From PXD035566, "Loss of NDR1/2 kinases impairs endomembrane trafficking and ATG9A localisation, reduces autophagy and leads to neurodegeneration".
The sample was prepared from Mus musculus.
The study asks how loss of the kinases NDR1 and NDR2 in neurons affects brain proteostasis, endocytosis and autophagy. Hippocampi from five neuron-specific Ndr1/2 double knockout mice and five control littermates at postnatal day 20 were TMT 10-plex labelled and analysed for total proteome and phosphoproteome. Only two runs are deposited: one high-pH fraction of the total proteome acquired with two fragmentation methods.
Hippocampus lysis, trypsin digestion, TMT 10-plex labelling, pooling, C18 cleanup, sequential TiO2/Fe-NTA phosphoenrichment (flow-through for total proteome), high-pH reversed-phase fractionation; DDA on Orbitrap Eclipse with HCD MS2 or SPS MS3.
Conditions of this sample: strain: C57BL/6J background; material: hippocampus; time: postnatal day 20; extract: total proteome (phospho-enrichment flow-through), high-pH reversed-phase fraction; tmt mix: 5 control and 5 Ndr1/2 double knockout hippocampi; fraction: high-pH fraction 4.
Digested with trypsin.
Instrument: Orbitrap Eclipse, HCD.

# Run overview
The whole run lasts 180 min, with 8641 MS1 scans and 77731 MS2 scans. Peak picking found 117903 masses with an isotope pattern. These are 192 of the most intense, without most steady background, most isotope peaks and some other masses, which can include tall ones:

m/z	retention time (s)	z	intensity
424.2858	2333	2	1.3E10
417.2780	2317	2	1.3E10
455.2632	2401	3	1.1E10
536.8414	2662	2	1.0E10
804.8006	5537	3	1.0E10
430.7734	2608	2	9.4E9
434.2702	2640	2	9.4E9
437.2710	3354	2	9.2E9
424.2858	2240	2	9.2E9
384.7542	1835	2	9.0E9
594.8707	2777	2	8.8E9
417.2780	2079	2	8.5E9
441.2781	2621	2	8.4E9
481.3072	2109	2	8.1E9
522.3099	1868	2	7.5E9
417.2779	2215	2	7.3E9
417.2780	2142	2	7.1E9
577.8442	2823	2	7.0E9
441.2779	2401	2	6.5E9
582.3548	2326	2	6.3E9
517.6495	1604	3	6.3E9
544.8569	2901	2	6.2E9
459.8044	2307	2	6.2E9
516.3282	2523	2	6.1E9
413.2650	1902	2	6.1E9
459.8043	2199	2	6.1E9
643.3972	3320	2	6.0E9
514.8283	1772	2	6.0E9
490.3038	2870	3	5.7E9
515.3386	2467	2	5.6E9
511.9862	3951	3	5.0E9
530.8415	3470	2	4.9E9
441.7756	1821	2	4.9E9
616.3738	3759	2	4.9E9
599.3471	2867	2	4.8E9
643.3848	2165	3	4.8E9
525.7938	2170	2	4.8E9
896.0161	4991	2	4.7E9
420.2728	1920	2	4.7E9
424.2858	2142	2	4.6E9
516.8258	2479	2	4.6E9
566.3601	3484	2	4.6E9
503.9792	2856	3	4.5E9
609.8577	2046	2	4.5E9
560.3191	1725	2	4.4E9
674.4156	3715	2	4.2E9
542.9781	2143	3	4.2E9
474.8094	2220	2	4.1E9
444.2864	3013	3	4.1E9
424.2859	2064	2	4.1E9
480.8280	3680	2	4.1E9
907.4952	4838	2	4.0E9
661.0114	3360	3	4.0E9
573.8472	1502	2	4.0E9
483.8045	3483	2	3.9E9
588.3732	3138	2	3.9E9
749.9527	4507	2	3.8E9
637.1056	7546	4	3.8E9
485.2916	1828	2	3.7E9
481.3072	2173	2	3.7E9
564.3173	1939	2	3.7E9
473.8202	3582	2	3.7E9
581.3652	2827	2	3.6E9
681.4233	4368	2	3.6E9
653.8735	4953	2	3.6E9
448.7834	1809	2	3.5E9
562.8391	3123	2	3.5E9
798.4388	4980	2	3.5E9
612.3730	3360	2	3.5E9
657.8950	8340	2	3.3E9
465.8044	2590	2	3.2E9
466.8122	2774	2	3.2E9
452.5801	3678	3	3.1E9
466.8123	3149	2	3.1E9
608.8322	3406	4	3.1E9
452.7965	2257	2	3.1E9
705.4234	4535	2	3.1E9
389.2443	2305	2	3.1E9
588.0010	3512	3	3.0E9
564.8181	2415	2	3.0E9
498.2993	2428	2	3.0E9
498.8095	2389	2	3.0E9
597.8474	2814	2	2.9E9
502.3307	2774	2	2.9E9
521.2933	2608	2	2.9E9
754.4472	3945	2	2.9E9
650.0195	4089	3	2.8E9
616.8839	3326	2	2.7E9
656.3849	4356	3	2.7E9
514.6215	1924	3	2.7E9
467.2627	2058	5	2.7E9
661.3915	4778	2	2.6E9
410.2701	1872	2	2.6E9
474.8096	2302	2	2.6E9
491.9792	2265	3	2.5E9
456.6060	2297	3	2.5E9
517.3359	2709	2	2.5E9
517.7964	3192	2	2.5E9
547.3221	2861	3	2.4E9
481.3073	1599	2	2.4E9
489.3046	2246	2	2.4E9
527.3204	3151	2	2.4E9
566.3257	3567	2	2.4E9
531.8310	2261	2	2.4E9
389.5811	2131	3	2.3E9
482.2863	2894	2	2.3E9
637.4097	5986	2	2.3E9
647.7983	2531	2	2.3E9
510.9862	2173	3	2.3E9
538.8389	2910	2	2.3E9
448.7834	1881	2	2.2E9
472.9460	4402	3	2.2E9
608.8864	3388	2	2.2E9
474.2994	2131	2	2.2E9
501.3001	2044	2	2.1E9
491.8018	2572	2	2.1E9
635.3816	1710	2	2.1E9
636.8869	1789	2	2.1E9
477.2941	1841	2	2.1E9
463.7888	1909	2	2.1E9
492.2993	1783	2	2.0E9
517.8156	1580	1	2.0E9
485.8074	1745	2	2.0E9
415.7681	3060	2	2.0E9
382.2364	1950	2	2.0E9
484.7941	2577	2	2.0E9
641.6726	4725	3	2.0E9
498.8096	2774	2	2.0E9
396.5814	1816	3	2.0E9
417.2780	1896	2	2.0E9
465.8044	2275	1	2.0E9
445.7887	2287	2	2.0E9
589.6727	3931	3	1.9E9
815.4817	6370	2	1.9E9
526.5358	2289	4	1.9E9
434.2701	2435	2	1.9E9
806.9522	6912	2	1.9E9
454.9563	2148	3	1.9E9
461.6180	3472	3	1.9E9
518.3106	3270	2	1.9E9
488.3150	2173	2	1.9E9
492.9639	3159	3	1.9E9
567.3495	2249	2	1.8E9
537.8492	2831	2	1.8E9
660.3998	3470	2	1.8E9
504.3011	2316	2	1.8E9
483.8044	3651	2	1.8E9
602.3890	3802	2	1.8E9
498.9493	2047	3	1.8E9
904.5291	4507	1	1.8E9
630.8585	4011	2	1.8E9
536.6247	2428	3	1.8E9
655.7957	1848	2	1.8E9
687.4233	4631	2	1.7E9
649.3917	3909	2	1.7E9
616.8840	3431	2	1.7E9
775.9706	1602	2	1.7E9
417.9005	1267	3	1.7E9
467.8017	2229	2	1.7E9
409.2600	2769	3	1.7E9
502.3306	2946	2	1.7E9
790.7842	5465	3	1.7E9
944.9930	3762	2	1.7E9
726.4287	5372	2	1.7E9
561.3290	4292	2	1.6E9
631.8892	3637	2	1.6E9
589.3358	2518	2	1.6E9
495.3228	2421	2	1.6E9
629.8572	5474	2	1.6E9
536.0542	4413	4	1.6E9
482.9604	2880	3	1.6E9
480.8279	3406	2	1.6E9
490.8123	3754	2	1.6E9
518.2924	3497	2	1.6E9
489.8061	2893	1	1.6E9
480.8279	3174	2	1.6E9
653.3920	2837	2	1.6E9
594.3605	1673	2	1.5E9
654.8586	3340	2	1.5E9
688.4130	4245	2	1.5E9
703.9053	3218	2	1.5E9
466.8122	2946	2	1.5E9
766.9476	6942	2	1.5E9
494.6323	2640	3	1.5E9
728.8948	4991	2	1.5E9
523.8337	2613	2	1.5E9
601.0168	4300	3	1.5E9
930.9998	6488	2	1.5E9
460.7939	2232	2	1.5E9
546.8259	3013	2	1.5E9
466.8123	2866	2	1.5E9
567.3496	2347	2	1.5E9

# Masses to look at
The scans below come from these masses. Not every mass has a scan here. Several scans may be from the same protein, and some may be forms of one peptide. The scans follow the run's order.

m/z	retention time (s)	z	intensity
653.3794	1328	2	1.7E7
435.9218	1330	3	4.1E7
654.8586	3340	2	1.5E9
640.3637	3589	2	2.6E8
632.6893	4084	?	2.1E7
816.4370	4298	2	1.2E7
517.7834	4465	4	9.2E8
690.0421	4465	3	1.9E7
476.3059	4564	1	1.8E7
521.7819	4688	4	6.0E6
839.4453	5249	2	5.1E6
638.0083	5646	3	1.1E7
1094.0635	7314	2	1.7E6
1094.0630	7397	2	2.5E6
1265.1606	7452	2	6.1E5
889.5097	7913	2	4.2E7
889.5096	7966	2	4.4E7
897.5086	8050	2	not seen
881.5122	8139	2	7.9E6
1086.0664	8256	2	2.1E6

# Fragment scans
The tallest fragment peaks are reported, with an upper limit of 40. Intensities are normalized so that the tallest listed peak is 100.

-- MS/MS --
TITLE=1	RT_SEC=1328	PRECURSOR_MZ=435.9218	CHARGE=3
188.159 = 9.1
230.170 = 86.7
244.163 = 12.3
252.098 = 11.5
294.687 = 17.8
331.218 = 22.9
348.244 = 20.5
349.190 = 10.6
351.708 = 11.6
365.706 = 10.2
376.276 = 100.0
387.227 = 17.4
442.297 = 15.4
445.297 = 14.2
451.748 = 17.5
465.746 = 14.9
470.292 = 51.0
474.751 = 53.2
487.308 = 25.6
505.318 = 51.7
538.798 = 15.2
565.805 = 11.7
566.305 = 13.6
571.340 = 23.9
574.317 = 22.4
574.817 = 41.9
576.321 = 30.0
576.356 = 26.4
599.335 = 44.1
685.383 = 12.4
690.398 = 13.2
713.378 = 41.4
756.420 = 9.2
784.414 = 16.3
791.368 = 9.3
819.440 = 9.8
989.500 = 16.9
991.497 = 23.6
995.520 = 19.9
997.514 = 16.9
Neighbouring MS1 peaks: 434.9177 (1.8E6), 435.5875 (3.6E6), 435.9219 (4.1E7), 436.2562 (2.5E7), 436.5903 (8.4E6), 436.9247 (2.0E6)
Fragment matches:
| m/z | ion |
|---|---|
| 376.276 | y1 +K[TMT6plex] |
| 505.318 | y2 +E |
| 576.356 | y3 +A |
| 690.398 | y4 +N |
| 819.440 | y5 +E |
| 331.218 | b1 +[TMT6plex]-T |
| 244.163 | b2^2 +R |
| 365.706 | b4^2 +EN |
| 465.746 | b6^2 +AE |
| 487.308 | y2-H2O |
| 470.292 | b2-NH3 |
| 599.335 | b3-NH3 |
| 713.378 | b4-NH3 |
| 784.414 | b5-NH3 |
| 230.170 | tag ion |
ID: [TMT6plex]-TRENAEK[TMT6plex] (near certain)
Source protein: Ketimine reductase mu-crystallin (Crym, O54983)

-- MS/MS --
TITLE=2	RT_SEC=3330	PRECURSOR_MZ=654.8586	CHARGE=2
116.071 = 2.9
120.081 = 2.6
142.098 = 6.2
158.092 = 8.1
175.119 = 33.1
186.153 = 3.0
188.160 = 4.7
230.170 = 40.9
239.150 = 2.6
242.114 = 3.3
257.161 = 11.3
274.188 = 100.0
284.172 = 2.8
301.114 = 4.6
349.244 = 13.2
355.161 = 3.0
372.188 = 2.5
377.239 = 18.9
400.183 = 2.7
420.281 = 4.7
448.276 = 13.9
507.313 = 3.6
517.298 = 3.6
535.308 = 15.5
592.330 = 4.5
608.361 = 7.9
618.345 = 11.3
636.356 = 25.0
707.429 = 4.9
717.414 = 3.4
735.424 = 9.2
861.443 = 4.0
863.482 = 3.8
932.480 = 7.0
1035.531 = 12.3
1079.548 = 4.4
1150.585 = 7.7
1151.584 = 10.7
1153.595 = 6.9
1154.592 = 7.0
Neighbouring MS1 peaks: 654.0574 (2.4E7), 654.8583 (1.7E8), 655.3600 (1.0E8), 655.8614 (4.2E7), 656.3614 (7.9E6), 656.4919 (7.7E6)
Fragment matches:
| m/z | ion |
|---|---|
| 175.119 | y1 +R |
| 274.188 | y2 +V |
| 861.443 | y8 |
| 932.480 | y9 +A |
| 377.239 | b1 +[TMT6plex]-F |
| 448.276 | b2 +A |
| 535.308 | b3 +S |
| 636.356 | b4 +T |
| 735.424 | b5 +V |
| 863.482 | b6 +Q |
| 1035.531 | b8 +GD |
| 158.092 | y1-NH3 |
| 257.161 | y2-NH3 |
| 372.188 | y3-NH3 |
| 517.298 | b3-H2O |
| 618.345 | b4-H2O |
| 717.414 | b5-H2O |
| 349.244 | a1 |
| 420.281 | a2 |
| 507.313 | a3 |
| 608.361 | a4 |
| 707.429 | a5 |
| 301.114 | int QGD |
| 400.183 | int VQGD |
| 120.081 | immonium F |
| 230.170 | tag ion |
ID: [TMT6plex]-FASTVQGDVR (near certain)
Source protein: Ketimine reductase mu-crystallin (Crym, O54983)

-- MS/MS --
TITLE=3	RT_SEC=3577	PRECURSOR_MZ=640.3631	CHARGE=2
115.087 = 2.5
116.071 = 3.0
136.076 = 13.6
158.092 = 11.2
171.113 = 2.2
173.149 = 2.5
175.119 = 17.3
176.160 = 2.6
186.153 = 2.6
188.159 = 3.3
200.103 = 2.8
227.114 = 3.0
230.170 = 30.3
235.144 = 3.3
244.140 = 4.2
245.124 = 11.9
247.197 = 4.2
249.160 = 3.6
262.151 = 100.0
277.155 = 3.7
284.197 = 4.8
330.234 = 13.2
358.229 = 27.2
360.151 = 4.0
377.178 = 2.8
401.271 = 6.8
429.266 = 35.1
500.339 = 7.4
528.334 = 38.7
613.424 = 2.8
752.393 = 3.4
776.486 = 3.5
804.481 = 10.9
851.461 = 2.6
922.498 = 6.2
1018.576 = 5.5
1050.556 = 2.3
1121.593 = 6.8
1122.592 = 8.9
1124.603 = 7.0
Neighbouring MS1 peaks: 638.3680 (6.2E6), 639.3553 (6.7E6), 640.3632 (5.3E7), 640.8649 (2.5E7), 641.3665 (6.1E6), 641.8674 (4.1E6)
Fragment matches:
| m/z | ion |
|---|---|
| 175.119 | y1 +R |
| 262.151 | y2 +S |
| 377.178 | y3 +D |
| 752.393 | y6 +LYV |
| 851.461 | y7 +V |
| 922.498 | y8 +A |
| 358.229 | b1 +[TMT6plex]-Q |
| 429.266 | b2 +A |
| 528.334 | b3 +V |
| 804.481 | b5 +LY |
| 1018.576 | b7 +VD |
| 158.092 | y1-NH3 |
| 244.140 | y2-H2O |
| 245.124 | y2-NH3 |
| 360.151 | y3-NH3 |
| 330.234 | a1 |
| 401.271 | a2 |
| 500.339 | a3 |
| 776.486 | a5 |
| 171.113 | int AV |
| 249.160 | int LY-CO |
| 277.155 | int LY |
| 284.197 | int AVL |
| 136.076 | immonium Y |
| 230.170 | tag ion |
ID: [TMT6plex]-QAVLYVDSR (near certain)
Source protein: Ketimine reductase mu-crystallin (Crym, O54983)

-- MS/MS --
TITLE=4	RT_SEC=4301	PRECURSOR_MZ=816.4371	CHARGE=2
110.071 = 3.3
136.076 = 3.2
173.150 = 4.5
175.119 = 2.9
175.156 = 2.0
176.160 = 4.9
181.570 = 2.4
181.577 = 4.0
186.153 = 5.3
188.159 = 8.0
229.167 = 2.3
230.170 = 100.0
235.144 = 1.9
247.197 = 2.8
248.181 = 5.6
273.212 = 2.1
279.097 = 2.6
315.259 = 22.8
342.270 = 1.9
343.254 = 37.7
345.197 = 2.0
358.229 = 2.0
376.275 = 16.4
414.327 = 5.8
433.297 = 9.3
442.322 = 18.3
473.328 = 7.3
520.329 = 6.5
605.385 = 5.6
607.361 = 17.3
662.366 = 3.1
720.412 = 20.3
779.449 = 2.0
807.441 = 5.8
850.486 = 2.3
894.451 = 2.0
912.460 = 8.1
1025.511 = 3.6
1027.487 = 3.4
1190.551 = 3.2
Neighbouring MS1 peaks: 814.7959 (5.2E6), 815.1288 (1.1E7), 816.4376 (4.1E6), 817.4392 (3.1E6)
Fragment matches:
| m/z | ion |
|---|---|
| 376.275 | y1 +K[TMT6plex] |
| 433.297 | y2 +G |
| 520.329 | y3 +S |
| 607.361 | y4 +S |
| 912.460 | y6 +SW[Dioxidation] |
| 1027.487 | y7 +D |
| 1190.551 | y8 +Y |
| 343.254 | b1 +[TMT6plex]-L |
| 442.322 | b2 +V |
| 605.385 | b3 +Y |
| 720.412 | b4 +D |
| 807.441 | b5 +S |
| 1025.511 | b6 +W[Dioxidation] |
| 894.451 | y6-H2O |
| 315.259 | a1 |
| 414.327 | a2 |
| 779.449 | a5 |
| 279.097 | int YD |
| 136.076 | immonium Y |
| 230.170 | tag ion |
ID: [TMT6plex]-LVYDSW[Dioxidation]SSGK[TMT6plex] (very likely)
Source protein: Ketimine reductase mu-crystallin (Crym, O54983)

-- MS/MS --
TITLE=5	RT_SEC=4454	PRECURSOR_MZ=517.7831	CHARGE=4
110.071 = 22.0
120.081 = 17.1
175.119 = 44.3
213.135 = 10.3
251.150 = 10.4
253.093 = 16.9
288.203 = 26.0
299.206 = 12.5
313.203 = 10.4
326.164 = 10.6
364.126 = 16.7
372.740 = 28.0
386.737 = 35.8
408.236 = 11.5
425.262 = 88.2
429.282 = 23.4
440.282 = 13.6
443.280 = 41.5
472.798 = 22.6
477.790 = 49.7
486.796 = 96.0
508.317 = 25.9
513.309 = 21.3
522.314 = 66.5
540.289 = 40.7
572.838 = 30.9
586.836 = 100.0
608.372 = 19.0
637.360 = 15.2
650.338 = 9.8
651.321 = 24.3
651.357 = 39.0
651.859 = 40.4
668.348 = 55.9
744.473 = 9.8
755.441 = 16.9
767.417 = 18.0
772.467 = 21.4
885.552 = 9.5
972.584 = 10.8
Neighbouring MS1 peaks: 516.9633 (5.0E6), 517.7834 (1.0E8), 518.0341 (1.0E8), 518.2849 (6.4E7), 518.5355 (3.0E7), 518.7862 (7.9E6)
Fragment matches:
| m/z | ion |
|---|---|
| 175.119 | y1 +R |
| 288.203 | y2 +L |
| 425.262 | y3 +H |
| 213.135 | y3^2 |
| 540.289 | y4 +D |
| 668.348 | y5 +Q |
| 767.417 | y6 +V |
| 313.203 | b4^2 |
| 772.467 | b5 +F |
| 386.737 | b5^2 |
| 885.552 | b6 +L |
| 443.280 | b6^2 |
| 972.584 | b7 +S |
| 486.796 | b7^2 |
| 522.314 | b8^2 +A |
| 586.836 | b9^2 +E |
| 651.357 | b10^2 +E |
| 408.236 | y3-NH3 |
| 650.338 | y5-H2O |
| 651.321 | y5-NH3 |
| 326.164 | y5-NH3^2 |
| 440.282 | b2-NH3 |
| 608.372 | b4-NH3 |
| 755.441 | b5-NH3 |
| 477.790 | b7-H2O^2 |
| 513.309 | b8-H2O^2 |
| 744.473 | a5 |
| 251.150 | int HL |
| 253.093 | int DH |
| 110.071 | immonium H |
| 120.081 | immonium F |
| 651.859 | b10^2 isotope |
ID: [TMT6plex]-RAPAFLSAEEVQDHLR (near certain)
Source protein: Ketimine reductase mu-crystallin (Crym, O54983)

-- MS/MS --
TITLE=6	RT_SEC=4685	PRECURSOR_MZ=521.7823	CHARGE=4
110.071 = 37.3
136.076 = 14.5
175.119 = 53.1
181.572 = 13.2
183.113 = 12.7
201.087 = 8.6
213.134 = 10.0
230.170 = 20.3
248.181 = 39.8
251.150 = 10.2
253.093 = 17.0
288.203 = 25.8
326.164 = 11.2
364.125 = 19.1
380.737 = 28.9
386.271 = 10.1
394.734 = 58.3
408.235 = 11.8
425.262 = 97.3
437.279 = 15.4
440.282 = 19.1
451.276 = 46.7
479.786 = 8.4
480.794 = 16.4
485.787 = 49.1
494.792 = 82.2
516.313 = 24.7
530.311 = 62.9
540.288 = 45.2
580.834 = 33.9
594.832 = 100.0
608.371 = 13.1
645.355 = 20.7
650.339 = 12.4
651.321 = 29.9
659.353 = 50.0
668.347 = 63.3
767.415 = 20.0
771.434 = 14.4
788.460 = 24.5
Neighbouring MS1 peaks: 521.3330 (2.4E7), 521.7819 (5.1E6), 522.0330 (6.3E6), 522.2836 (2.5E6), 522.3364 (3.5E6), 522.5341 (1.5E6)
Against scan 5, this peptide measures about 16.00 Da heavier. Shared peaks include scan 5's y1, y2, y3, y3^2, y4, y5 and y6. Moved by the same mass, divided by the ion's charge: scan 5's b5 to 788.460, b5^2 to 394.734, b6^2 to 451.276, b7^2 to 494.792, b8^2 to 530.311.
Fragment matches:
| m/z | ion |
|---|---|
| 175.119 | y1 +R |
| 288.203 | y2 +L |
| 425.262 | y3 +H |
| 213.134 | y3^2 |
| 540.288 | y4 +D |
| 668.347 | y5 +Q |
| 767.415 | y6 +V |
| 386.271 | b1 +[TMT6plex]-R |
| 788.460 | b5 |
| 394.734 | b5^2 |
| 451.276 | b6^2 +L |
| 494.792 | b7^2 +S |
| 530.311 | b8^2 +A |
| 594.832 | b9^2 +E |
| 659.353 | b10^2 +E |
| 408.235 | y3-NH3 |
| 650.339 | y5-H2O |
| 651.321 | y5-NH3 |
| 326.164 | y5-NH3^2 |
| 440.282 | b2-NH3 |
| 771.434 | b5-NH3 |
| 485.787 | b7-H2O^2 |
| 201.087 | int AE |
| 251.150 | int HL |
| 253.093 | int DH |
| 110.071 | immonium H |
| 230.170 | tag ion |
ID: [TMT6plex]-RAP[Oxidation]AFLSAEEVQDHLR (likely)
Source protein: Ketimine reductase mu-crystallin (Crym, O54983), if the peptide is right

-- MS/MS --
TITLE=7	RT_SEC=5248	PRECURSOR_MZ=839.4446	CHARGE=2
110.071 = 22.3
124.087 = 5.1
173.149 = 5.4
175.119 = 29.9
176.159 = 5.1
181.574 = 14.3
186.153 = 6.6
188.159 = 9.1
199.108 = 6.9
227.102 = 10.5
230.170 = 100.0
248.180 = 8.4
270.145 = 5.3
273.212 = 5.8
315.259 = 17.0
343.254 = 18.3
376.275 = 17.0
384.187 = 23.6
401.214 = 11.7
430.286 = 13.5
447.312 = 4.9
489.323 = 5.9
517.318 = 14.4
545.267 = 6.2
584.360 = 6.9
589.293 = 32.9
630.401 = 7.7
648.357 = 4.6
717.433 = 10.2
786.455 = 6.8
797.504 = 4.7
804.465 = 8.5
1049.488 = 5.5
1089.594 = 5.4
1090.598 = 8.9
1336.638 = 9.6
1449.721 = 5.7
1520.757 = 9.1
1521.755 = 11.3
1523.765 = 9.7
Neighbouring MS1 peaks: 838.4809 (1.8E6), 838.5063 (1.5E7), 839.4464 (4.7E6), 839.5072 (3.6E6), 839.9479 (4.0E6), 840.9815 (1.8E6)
Fragment matches:
| m/z | ion |
|---|---|
| 175.119 | y1 +R |
| 401.214 | y3 +PE |
| 589.293 | y5 +ST |
| 343.254 | b1 +[TMT6plex]-L |
| 430.286 | b2 +S |
| 517.318 | b3 +S |
| 630.401 | b4 +L |
| 717.433 | b5 +S |
| 804.465 | b6 +S |
| 1089.594 | b9 +LGD |
| 384.187 | y3-NH3 |
| 786.455 | b6-H2O |
| 315.259 | a1 |
| 489.323 | a3 |
| 230.170 | tag ion |
ID: [TMT6plex]-LSSLSSLGDSTPER (near certain)
Source protein: Rho guanine nucleotide exchange factor 11 (Arhgef11, Q68FM7)

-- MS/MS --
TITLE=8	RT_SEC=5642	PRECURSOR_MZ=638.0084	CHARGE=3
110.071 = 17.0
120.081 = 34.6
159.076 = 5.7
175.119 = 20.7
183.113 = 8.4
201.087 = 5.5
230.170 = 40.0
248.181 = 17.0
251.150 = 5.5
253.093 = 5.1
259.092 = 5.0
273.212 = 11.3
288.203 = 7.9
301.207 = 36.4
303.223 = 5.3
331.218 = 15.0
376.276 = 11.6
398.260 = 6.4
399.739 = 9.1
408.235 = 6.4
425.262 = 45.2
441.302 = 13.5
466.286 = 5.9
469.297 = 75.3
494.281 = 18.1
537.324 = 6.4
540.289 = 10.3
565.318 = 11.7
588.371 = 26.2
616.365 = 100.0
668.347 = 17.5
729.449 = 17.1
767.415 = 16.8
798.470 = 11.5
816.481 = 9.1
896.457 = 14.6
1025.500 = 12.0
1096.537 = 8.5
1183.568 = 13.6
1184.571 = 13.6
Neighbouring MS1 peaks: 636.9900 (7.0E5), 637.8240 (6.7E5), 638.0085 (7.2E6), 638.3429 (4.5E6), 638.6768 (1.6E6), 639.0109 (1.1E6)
Relative to scan 5, the neutral mass is about 156.10 Da lighter. Recurring here: that scan's y1, y2, y3, y4, y5 and y6. Shifted by that mass: scan 5's b5 to 616.365 (b4 here), b6 to 729.449 (b5 here), b7 to 816.481 (b6 here).
Fragment matches:
| m/z | ion |
|---|---|
| 175.119 | y1 +R |
| 288.203 | y2 +L |
| 425.262 | y3 +H |
| 540.289 | y4 +D |
| 668.347 | y5 +Q |
| 767.415 | y6 +V |
| 896.457 | y7 +E |
| 1025.500 | y8 +E |
| 1096.537 | y9 +A |
| 1183.568 | y10 +S |
| 301.207 | b1 +[TMT6plex]-A |
| 398.260 | b2 +P |
| 469.297 | b3 +A |
| 616.365 | b4 +F |
| 729.449 | b5 +L |
| 816.481 | b6 +S |
| 408.235 | y3-NH3 |
| 798.470 | b6-H2O |
| 273.212 | a1 |
| 441.302 | a3 |
| 588.371 | a4 |
| 159.076 | int SA |
| 201.087 | int AE |
| 251.150 | int HL |
| 253.093 | int DH |
| 259.092 | int EE |
| 110.071 | immonium H |
| 120.081 | immonium F |
| 230.170 | tag ion |
| 1184.571 | y10 isotope |
ID: [TMT6plex]-APAFLSAEEVQDHLR (near certain)
Source protein: Ketimine reductase mu-crystallin (Crym, O54983)

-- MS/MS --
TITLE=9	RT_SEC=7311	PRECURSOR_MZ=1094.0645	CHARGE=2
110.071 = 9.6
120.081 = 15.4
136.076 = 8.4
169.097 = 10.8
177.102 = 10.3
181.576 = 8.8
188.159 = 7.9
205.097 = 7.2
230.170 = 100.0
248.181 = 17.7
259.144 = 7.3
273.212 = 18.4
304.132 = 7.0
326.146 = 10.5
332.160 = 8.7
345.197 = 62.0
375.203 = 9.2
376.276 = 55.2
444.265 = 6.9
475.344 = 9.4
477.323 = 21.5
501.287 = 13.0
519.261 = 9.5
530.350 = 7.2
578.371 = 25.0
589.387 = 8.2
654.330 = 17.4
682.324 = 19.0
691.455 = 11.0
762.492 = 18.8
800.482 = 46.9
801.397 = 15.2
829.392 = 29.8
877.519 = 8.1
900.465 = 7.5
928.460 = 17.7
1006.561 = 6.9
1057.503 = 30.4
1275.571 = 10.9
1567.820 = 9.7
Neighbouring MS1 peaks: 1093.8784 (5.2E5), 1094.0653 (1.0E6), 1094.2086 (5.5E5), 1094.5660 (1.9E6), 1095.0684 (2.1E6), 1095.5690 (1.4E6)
Fragment matches:
| m/z | ion |
|---|---|
| 376.276 | y1 +K[TMT6plex] |
| 477.323 | y2 +T |
| 578.371 | y3 +T |
| 691.455 | y4 +L |
| 762.492 | y5 +A |
| 877.519 | y6 +D |
| 1006.561 | y7 +E |
| 205.097 | b2 +GF |
| 375.203 | b4 +LG |
| 177.102 | a2 |
| 304.132 | int GVM[Oxidation] |
| 332.160 | int PAY |
| 120.081 | immonium F |
| 136.076 | immonium Y |
| 230.170 | tag ion |
ID: GFLGVM[Oxidation]PAYSAAEDALTTK[TMT6plex] (very likely)
Source protein: Ketimine reductase mu-crystallin (Crym, O54983)

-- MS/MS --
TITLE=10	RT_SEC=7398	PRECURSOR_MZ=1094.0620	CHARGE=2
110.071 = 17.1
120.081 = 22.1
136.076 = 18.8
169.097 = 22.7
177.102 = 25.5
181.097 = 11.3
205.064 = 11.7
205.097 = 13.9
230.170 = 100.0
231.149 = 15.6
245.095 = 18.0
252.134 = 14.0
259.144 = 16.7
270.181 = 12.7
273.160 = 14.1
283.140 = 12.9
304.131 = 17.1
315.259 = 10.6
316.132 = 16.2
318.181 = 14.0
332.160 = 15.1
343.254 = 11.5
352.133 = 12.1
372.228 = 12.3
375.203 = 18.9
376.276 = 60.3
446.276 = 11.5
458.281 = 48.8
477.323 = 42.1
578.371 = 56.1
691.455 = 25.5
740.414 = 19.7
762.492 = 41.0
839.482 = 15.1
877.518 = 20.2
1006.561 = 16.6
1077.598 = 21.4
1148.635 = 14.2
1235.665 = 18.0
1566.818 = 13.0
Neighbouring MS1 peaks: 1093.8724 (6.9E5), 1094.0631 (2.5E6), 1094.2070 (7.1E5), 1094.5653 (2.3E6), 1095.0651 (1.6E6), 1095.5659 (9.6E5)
Same precursor as scan 9. Recurring here: scan 9's b4, y1, y2, y3, y4, y5, y6 and y7.
Fragment matches:
| m/z | ion |
|---|---|
| 376.276 | y1 +K[TMT6plex] |
| 477.323 | y2 +T |
| 578.371 | y3 +T |
| 691.455 | y4 +L |
| 762.492 | y5 +A |
| 877.518 | y6 +D |
| 1006.561 | y7 +E |
| 1077.598 | y8 +A |
| 1148.635 | y9 +A |
| 1235.665 | y10 +S |
| 1566.818 | y13 +PAY |
| 205.097 | b2 +GF |
| 318.181 | b3 +L |
| 375.203 | b4 +G |
| 177.102 | a2 |
| 169.097 | int PA |
| 245.095 | int M[Oxidation]P |
| 270.181 | int LGV |
| 304.131 | int GVM[Oxidation] |
| 316.132 | int M[Oxidation]PA |
| 332.160 | int PAY |
| 120.081 | immonium F |
| 136.076 | immonium Y |
| 230.170 | tag ion |
ID: GFLGVM[Oxidation]PAYSAAEDALTTK[TMT6plex] (near certain)
Source protein: Ketimine reductase mu-crystallin (Crym, O54983)

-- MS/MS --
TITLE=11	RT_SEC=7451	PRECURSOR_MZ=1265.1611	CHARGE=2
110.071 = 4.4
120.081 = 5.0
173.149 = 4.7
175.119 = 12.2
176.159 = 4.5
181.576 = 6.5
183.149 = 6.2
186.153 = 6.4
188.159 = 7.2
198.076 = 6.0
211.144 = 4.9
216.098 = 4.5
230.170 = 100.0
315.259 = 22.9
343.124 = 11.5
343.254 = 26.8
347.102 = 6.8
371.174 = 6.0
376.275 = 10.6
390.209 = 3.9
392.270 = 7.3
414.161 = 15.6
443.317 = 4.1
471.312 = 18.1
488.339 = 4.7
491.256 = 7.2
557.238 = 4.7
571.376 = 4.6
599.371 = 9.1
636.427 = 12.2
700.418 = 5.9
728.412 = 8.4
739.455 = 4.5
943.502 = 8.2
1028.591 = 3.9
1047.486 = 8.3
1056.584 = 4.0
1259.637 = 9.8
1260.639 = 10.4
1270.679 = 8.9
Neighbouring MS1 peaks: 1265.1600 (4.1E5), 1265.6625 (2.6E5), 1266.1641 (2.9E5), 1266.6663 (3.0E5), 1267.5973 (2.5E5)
Fragment matches:
| m/z | ion |
|---|---|
| 175.119 | y1 +R |
| 390.209 | y3 +SQ |
| 491.256 | y4 +T |
| 1047.486 | y9 |
| 1259.637 | y11 +VL |
| 343.254 | b1 +[TMT6plex]-I |
| 471.312 | b2 +Q |
| 599.371 | b3 +Q |
| 728.412 | b4 +E |
| 943.502 | b7 +TGG |
| 1056.584 | b8 +L |
| 1270.679 | b10 +VD |
| 315.259 | a1 |
| 443.317 | a2 |
| 571.376 | a3 |
| 700.418 | a4 |
| 1028.591 | a8 |
| 216.098 | int TGG |
| 347.102 | int C[Carbamidomethyl]GE |
| 371.174 | int PLC[Carbamidomethyl] |
| 557.238 | int PLC[Carbamidomethyl]GE |
| 230.170 | tag ion |
| 1260.639 | y11 isotope |
ID: [TMT6plex]-IQQETGGLVDVLPLC[Carbamidomethyl]GETSQR (near certain)
Source protein: Rho guanine nucleotide exchange factor 11 (Arhgef11, Q68FM7)

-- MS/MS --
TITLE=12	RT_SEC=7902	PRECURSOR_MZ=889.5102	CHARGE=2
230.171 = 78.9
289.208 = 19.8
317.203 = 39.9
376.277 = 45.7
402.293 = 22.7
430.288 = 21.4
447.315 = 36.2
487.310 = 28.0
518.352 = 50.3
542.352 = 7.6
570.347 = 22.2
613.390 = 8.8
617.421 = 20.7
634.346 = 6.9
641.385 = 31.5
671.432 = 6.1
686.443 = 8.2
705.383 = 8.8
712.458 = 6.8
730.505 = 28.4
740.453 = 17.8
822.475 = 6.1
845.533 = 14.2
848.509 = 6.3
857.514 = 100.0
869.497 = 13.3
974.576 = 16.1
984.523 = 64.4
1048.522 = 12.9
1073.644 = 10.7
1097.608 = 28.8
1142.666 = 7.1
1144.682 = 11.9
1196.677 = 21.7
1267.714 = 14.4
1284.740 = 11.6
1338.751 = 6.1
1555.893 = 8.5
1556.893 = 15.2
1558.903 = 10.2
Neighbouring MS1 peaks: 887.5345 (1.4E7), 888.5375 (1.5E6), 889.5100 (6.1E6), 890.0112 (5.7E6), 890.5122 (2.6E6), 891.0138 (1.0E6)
Fragment matches:
| m/z | ion |
|---|---|
| 376.277 | y1 +K[TMT6plex] |
| 447.315 | y2 +A |
| 518.352 | y3 +A |
| 617.421 | y4 +V |
| 730.505 | y5 +L |
| 845.533 | y6 +D |
| 974.576 | y7 +E |
| 1073.644 | y8 +V |
| 1144.682 | y9 +A |
| 317.203 | b1 +[TMT6plex]-S |
| 430.288 | b2 +L |
| 487.310 | b3 +G |
| 634.346 | b4 +M[Oxidation] |
| 705.383 | b5 +A |
| 1048.522 | b8 +VED |
| 1284.740 | y11-CH4SO |
| 570.347 | b4-CH4SO |
| 641.385 | b5-CH4SO |
| 740.453 | b6-CH4SO |
| 869.497 | b7-CH4SO |
| 984.523 | b8-CH4SO |
| 1097.608 | b9-CH4SO |
| 1196.677 | b10-CH4SO |
| 1267.714 | b11-CH4SO |
| 1338.751 | b12-CH4SO |
| 289.208 | a1 |
| 402.293 | a2 |
| 857.514 | prec-CH4SO^2 |
| 230.171 | tag ion |
ID: [TMT6plex]-SLGM[Oxidation]AVEDLVAAK[TMT6plex] (near certain)
Source protein: Ketimine reductase mu-crystallin (Crym, O54983)

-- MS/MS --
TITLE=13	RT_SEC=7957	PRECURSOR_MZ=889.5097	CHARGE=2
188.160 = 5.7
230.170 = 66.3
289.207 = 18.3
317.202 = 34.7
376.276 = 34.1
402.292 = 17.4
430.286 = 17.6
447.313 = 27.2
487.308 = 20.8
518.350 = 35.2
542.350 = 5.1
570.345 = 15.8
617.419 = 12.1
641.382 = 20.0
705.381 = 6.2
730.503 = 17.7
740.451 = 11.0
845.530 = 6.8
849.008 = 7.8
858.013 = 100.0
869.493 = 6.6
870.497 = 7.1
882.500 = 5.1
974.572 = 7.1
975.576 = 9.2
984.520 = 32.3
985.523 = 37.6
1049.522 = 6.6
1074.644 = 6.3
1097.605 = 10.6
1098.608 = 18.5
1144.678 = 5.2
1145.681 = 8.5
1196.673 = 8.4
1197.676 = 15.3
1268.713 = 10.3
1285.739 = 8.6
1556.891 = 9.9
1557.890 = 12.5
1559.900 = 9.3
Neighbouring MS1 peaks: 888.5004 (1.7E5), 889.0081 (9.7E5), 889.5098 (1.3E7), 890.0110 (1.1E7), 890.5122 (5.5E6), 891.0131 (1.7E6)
The same precursor as scan 12. Recurring here: that scan's y1, y2, y3, y4, y5, y6, y7 and y9.
Fragment matches:
| m/z | ion |
|---|---|
| 376.276 | y1 +K[TMT6plex] |
| 447.313 | y2 +A |
| 518.350 | y3 +A |
| 617.419 | y4 +V |
| 730.503 | y5 +L |
| 845.530 | y6 +D |
| 974.572 | y7 +E |
| 1144.678 | y9 +AV |
| 317.202 | b1 +[TMT6plex]-S |
| 430.286 | b2 +L |
| 487.308 | b3 +G |
| 705.381 | b5 +M[Oxidation]A |
| 570.345 | b4-CH4SO |
| 641.382 | b5-CH4SO |
| 740.451 | b6-CH4SO |
| 869.493 | b7-CH4SO |
| 984.520 | b8-CH4SO |
| 1097.605 | b9-CH4SO |
| 1196.673 | b10-CH4SO |
| 289.207 | a1 |
| 402.292 | a2 |
| 230.170 | tag ion |
| 870.497 | b7-CH4SO isotope |
| 985.523 | b8-CH4SO isotope |
ID: [TMT6plex]-SLGM[Oxidation]AVEDLVAAK[TMT6plex] (near certain)
Source protein: Ketimine reductase mu-crystallin (Crym, O54983)

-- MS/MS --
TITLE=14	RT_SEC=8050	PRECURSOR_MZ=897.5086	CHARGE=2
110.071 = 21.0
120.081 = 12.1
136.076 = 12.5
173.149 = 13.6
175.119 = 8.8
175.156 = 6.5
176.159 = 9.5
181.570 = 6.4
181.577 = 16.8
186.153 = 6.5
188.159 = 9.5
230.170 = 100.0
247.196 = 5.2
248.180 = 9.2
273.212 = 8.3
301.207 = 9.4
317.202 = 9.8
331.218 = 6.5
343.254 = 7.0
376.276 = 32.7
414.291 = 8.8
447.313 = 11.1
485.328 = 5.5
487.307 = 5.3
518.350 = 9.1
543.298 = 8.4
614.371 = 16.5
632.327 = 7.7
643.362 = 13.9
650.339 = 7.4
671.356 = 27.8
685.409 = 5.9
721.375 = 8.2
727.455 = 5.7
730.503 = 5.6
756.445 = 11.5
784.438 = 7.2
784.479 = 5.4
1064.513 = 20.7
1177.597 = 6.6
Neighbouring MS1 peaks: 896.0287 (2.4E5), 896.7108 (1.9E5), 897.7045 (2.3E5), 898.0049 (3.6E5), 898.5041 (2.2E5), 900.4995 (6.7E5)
Compared with scan 12, the neutral mass is about 16.00 Da heavier. Recurring here: that scan's b1, b3, y1, y2, y3 and y5. Shifted by that mass: that scan's b4 to 650.339, b5 to 721.375, b8 to 1064.513.
Fragment matches:
| m/z | ion |
|---|---|
| 376.276 | y1 +K[TMT6plex] |
| 447.313 | y2 +A |
| 518.350 | y3 +A |
| 730.503 | y5 +LV |
| 317.202 | b1 +[TMT6plex]-S |
| 487.307 | b3 +LG |
| 650.339 | b4 +M[Dioxidation] |
| 721.375 | b5 +A |
| 1064.513 | b8 +VED |
| 1177.597 | b9 +L |
| 632.327 | b4-H2O |
| 230.170 | tag ion |
ID: [TMT6plex]-SLGM[Dioxidation]AVEDLVAAK[TMT6plex] (very likely)
Source protein: Ketimine reductase mu-crystallin (Crym, O54983)

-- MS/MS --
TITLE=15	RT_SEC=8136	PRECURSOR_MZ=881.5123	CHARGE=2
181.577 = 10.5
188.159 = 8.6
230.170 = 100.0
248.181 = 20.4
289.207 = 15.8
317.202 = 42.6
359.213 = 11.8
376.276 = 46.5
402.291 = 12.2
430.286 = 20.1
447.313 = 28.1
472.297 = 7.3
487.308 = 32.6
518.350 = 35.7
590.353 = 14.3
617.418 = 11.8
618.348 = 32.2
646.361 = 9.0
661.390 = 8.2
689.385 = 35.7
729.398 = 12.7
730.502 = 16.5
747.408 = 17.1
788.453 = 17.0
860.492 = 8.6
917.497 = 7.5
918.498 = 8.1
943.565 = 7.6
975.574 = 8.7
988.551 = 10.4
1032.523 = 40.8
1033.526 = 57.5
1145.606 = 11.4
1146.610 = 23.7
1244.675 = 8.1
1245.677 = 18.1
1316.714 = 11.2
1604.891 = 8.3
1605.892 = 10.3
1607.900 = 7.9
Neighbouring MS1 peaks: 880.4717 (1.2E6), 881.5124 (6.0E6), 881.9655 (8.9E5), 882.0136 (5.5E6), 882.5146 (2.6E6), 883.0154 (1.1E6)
Relative to scan 13, this peptide measures about 15.99 Da lighter. Shared peaks include scan 13's b1, b2, b3, y1, y2, y3, y4 and y5. Moved by the same mass: scan 13's b5 to 689.385.
Fragment matches:
| m/z | ion |
|---|---|
| 376.276 | y1 +K[TMT6plex] |
| 447.313 | y2 +A |
| 518.350 | y3 +A |
| 617.418 | y4 +V |
| 730.502 | y5 +L |
| 317.202 | b1 +[TMT6plex]-S |
| 430.286 | b2 +L |
| 487.308 | b3 +G |
| 618.348 | b4 +M |
| 689.385 | b5 +A |
| 788.453 | b6 +V |
| 917.497 | b7 +E |
| 1032.523 | b8 +D |
| 1145.606 | b9 +L |
| 1244.675 | b10 +V |
| 289.207 | a1 |
| 402.291 | a2 |
| 590.353 | a4 |
| 661.390 | a5 |
| 230.170 | tag ion |
| 918.498 | b7 isotope |
ID: [TMT6plex]-SLGMAVEDLVAAK[TMT6plex] (near certain)
Source protein: Ketimine reductase mu-crystallin (Crym, O54983)

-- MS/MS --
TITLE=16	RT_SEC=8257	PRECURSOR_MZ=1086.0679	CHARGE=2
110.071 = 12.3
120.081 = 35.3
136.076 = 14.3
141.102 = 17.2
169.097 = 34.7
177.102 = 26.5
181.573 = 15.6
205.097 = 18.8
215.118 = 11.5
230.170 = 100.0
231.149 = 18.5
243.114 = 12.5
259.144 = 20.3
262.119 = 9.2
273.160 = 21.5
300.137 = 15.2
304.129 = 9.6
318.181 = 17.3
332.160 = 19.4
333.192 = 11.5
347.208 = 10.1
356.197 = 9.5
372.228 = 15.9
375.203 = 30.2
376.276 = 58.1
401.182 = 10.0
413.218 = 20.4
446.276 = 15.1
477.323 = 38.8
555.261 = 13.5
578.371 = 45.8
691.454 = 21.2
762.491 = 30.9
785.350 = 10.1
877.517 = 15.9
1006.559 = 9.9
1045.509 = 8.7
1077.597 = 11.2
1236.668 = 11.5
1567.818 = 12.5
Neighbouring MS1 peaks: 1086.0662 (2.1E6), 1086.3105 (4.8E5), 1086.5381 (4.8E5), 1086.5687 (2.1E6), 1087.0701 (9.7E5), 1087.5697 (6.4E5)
Relative to scan 10, this peptide measures about 15.99 Da lighter. Recurring here: that scan's y1, y2, y3, y4, y5, y6, y7 and y8.
Fragment matches:
| m/z | ion |
|---|---|
| 376.276 | y1 +K[TMT6plex] |
| 477.323 | y2 +T |
| 578.371 | y3 +T |
| 691.454 | y4 +L |
| 762.491 | y5 +A |
| 877.517 | y6 +D |
| 1006.559 | y7 +E |
| 1077.597 | y8 +A |
| 205.097 | b2 +GF |
| 318.181 | b3 +L |
| 375.203 | b4 +G |
| 177.102 | a2 |
| 347.208 | a4 |
| 141.102 | int PA-CO |
| 169.097 | int PA |
| 300.137 | int MPA |
| 332.160 | int PAY |
| 120.081 | immonium F |
| 136.076 | immonium Y |
| 230.170 | tag ion |
ID: GFLGVMPAYSAAEDALTTK[TMT6plex] (near certain)
Source protein: Ketimine reductase mu-crystallin (Crym, O54983)

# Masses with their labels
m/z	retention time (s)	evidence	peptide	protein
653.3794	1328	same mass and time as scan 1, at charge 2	[TMT6plex]-TRENAEK[TMT6plex]	Crym
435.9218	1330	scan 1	[TMT6plex]-TRENAEK[TMT6plex]	Crym
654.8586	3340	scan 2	[TMT6plex]-FASTVQGDVR	Crym
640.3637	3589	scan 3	[TMT6plex]-QAVLYVDSR	Crym
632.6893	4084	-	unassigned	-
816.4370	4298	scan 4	[TMT6plex]-LVYDSW[Dioxidation]SSGK[TMT6plex]	Crym
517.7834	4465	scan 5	[TMT6plex]-RAPAFLSAEEVQDHLR	Crym
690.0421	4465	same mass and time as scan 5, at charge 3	[TMT6plex]-RAPAFLSAEEVQDHLR	Crym
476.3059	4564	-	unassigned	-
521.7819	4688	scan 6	[TMT6plex]-RAP[Oxidation]AFLSAEEVQDHLR (uncertain)	Crym, if the peptide is right
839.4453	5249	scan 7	[TMT6plex]-LSSLSSLGDSTPER	Arhgef11
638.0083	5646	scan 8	[TMT6plex]-APAFLSAEEVQDHLR	Crym
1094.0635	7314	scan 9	GFLGVM[Oxidation]PAYSAAEDALTTK[TMT6plex]	Crym
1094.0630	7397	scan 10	GFLGVM[Oxidation]PAYSAAEDALTTK[TMT6plex]	Crym
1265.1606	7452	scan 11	[TMT6plex]-IQQETGGLVDVLPLC[Carbamidomethyl]GETSQR	Arhgef11
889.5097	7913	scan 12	[TMT6plex]-SLGM[Oxidation]AVEDLVAAK[TMT6plex]	Crym
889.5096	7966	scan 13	[TMT6plex]-SLGM[Oxidation]AVEDLVAAK[TMT6plex]	Crym
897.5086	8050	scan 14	[TMT6plex]-SLGM[Dioxidation]AVEDLVAAK[TMT6plex]	Crym
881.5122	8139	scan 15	[TMT6plex]-SLGMAVEDLVAAK[TMT6plex]	Crym
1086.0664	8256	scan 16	GFLGVMPAYSAAEDALTTK[TMT6plex]	Crym

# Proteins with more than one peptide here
- Scans 1, 2, 3, 4, 5, 8, 9, 10, 12, 13, 14, 15 and 16: 8 peptides of Ketimine reductase mu-crystallin (Crym, O54983). These scans cover residues 3-18, 57-75, 169-185, 242-250 and 291-313 of its 313 residues. Scan 6 may belong here too.
- Scans 7 and 11: 2 peptides of Rho guanine nucleotide exchange factor 11 (Arhgef11, Q68FM7). These scans cover residues 12-25 and 226-246 of its 1552 residues.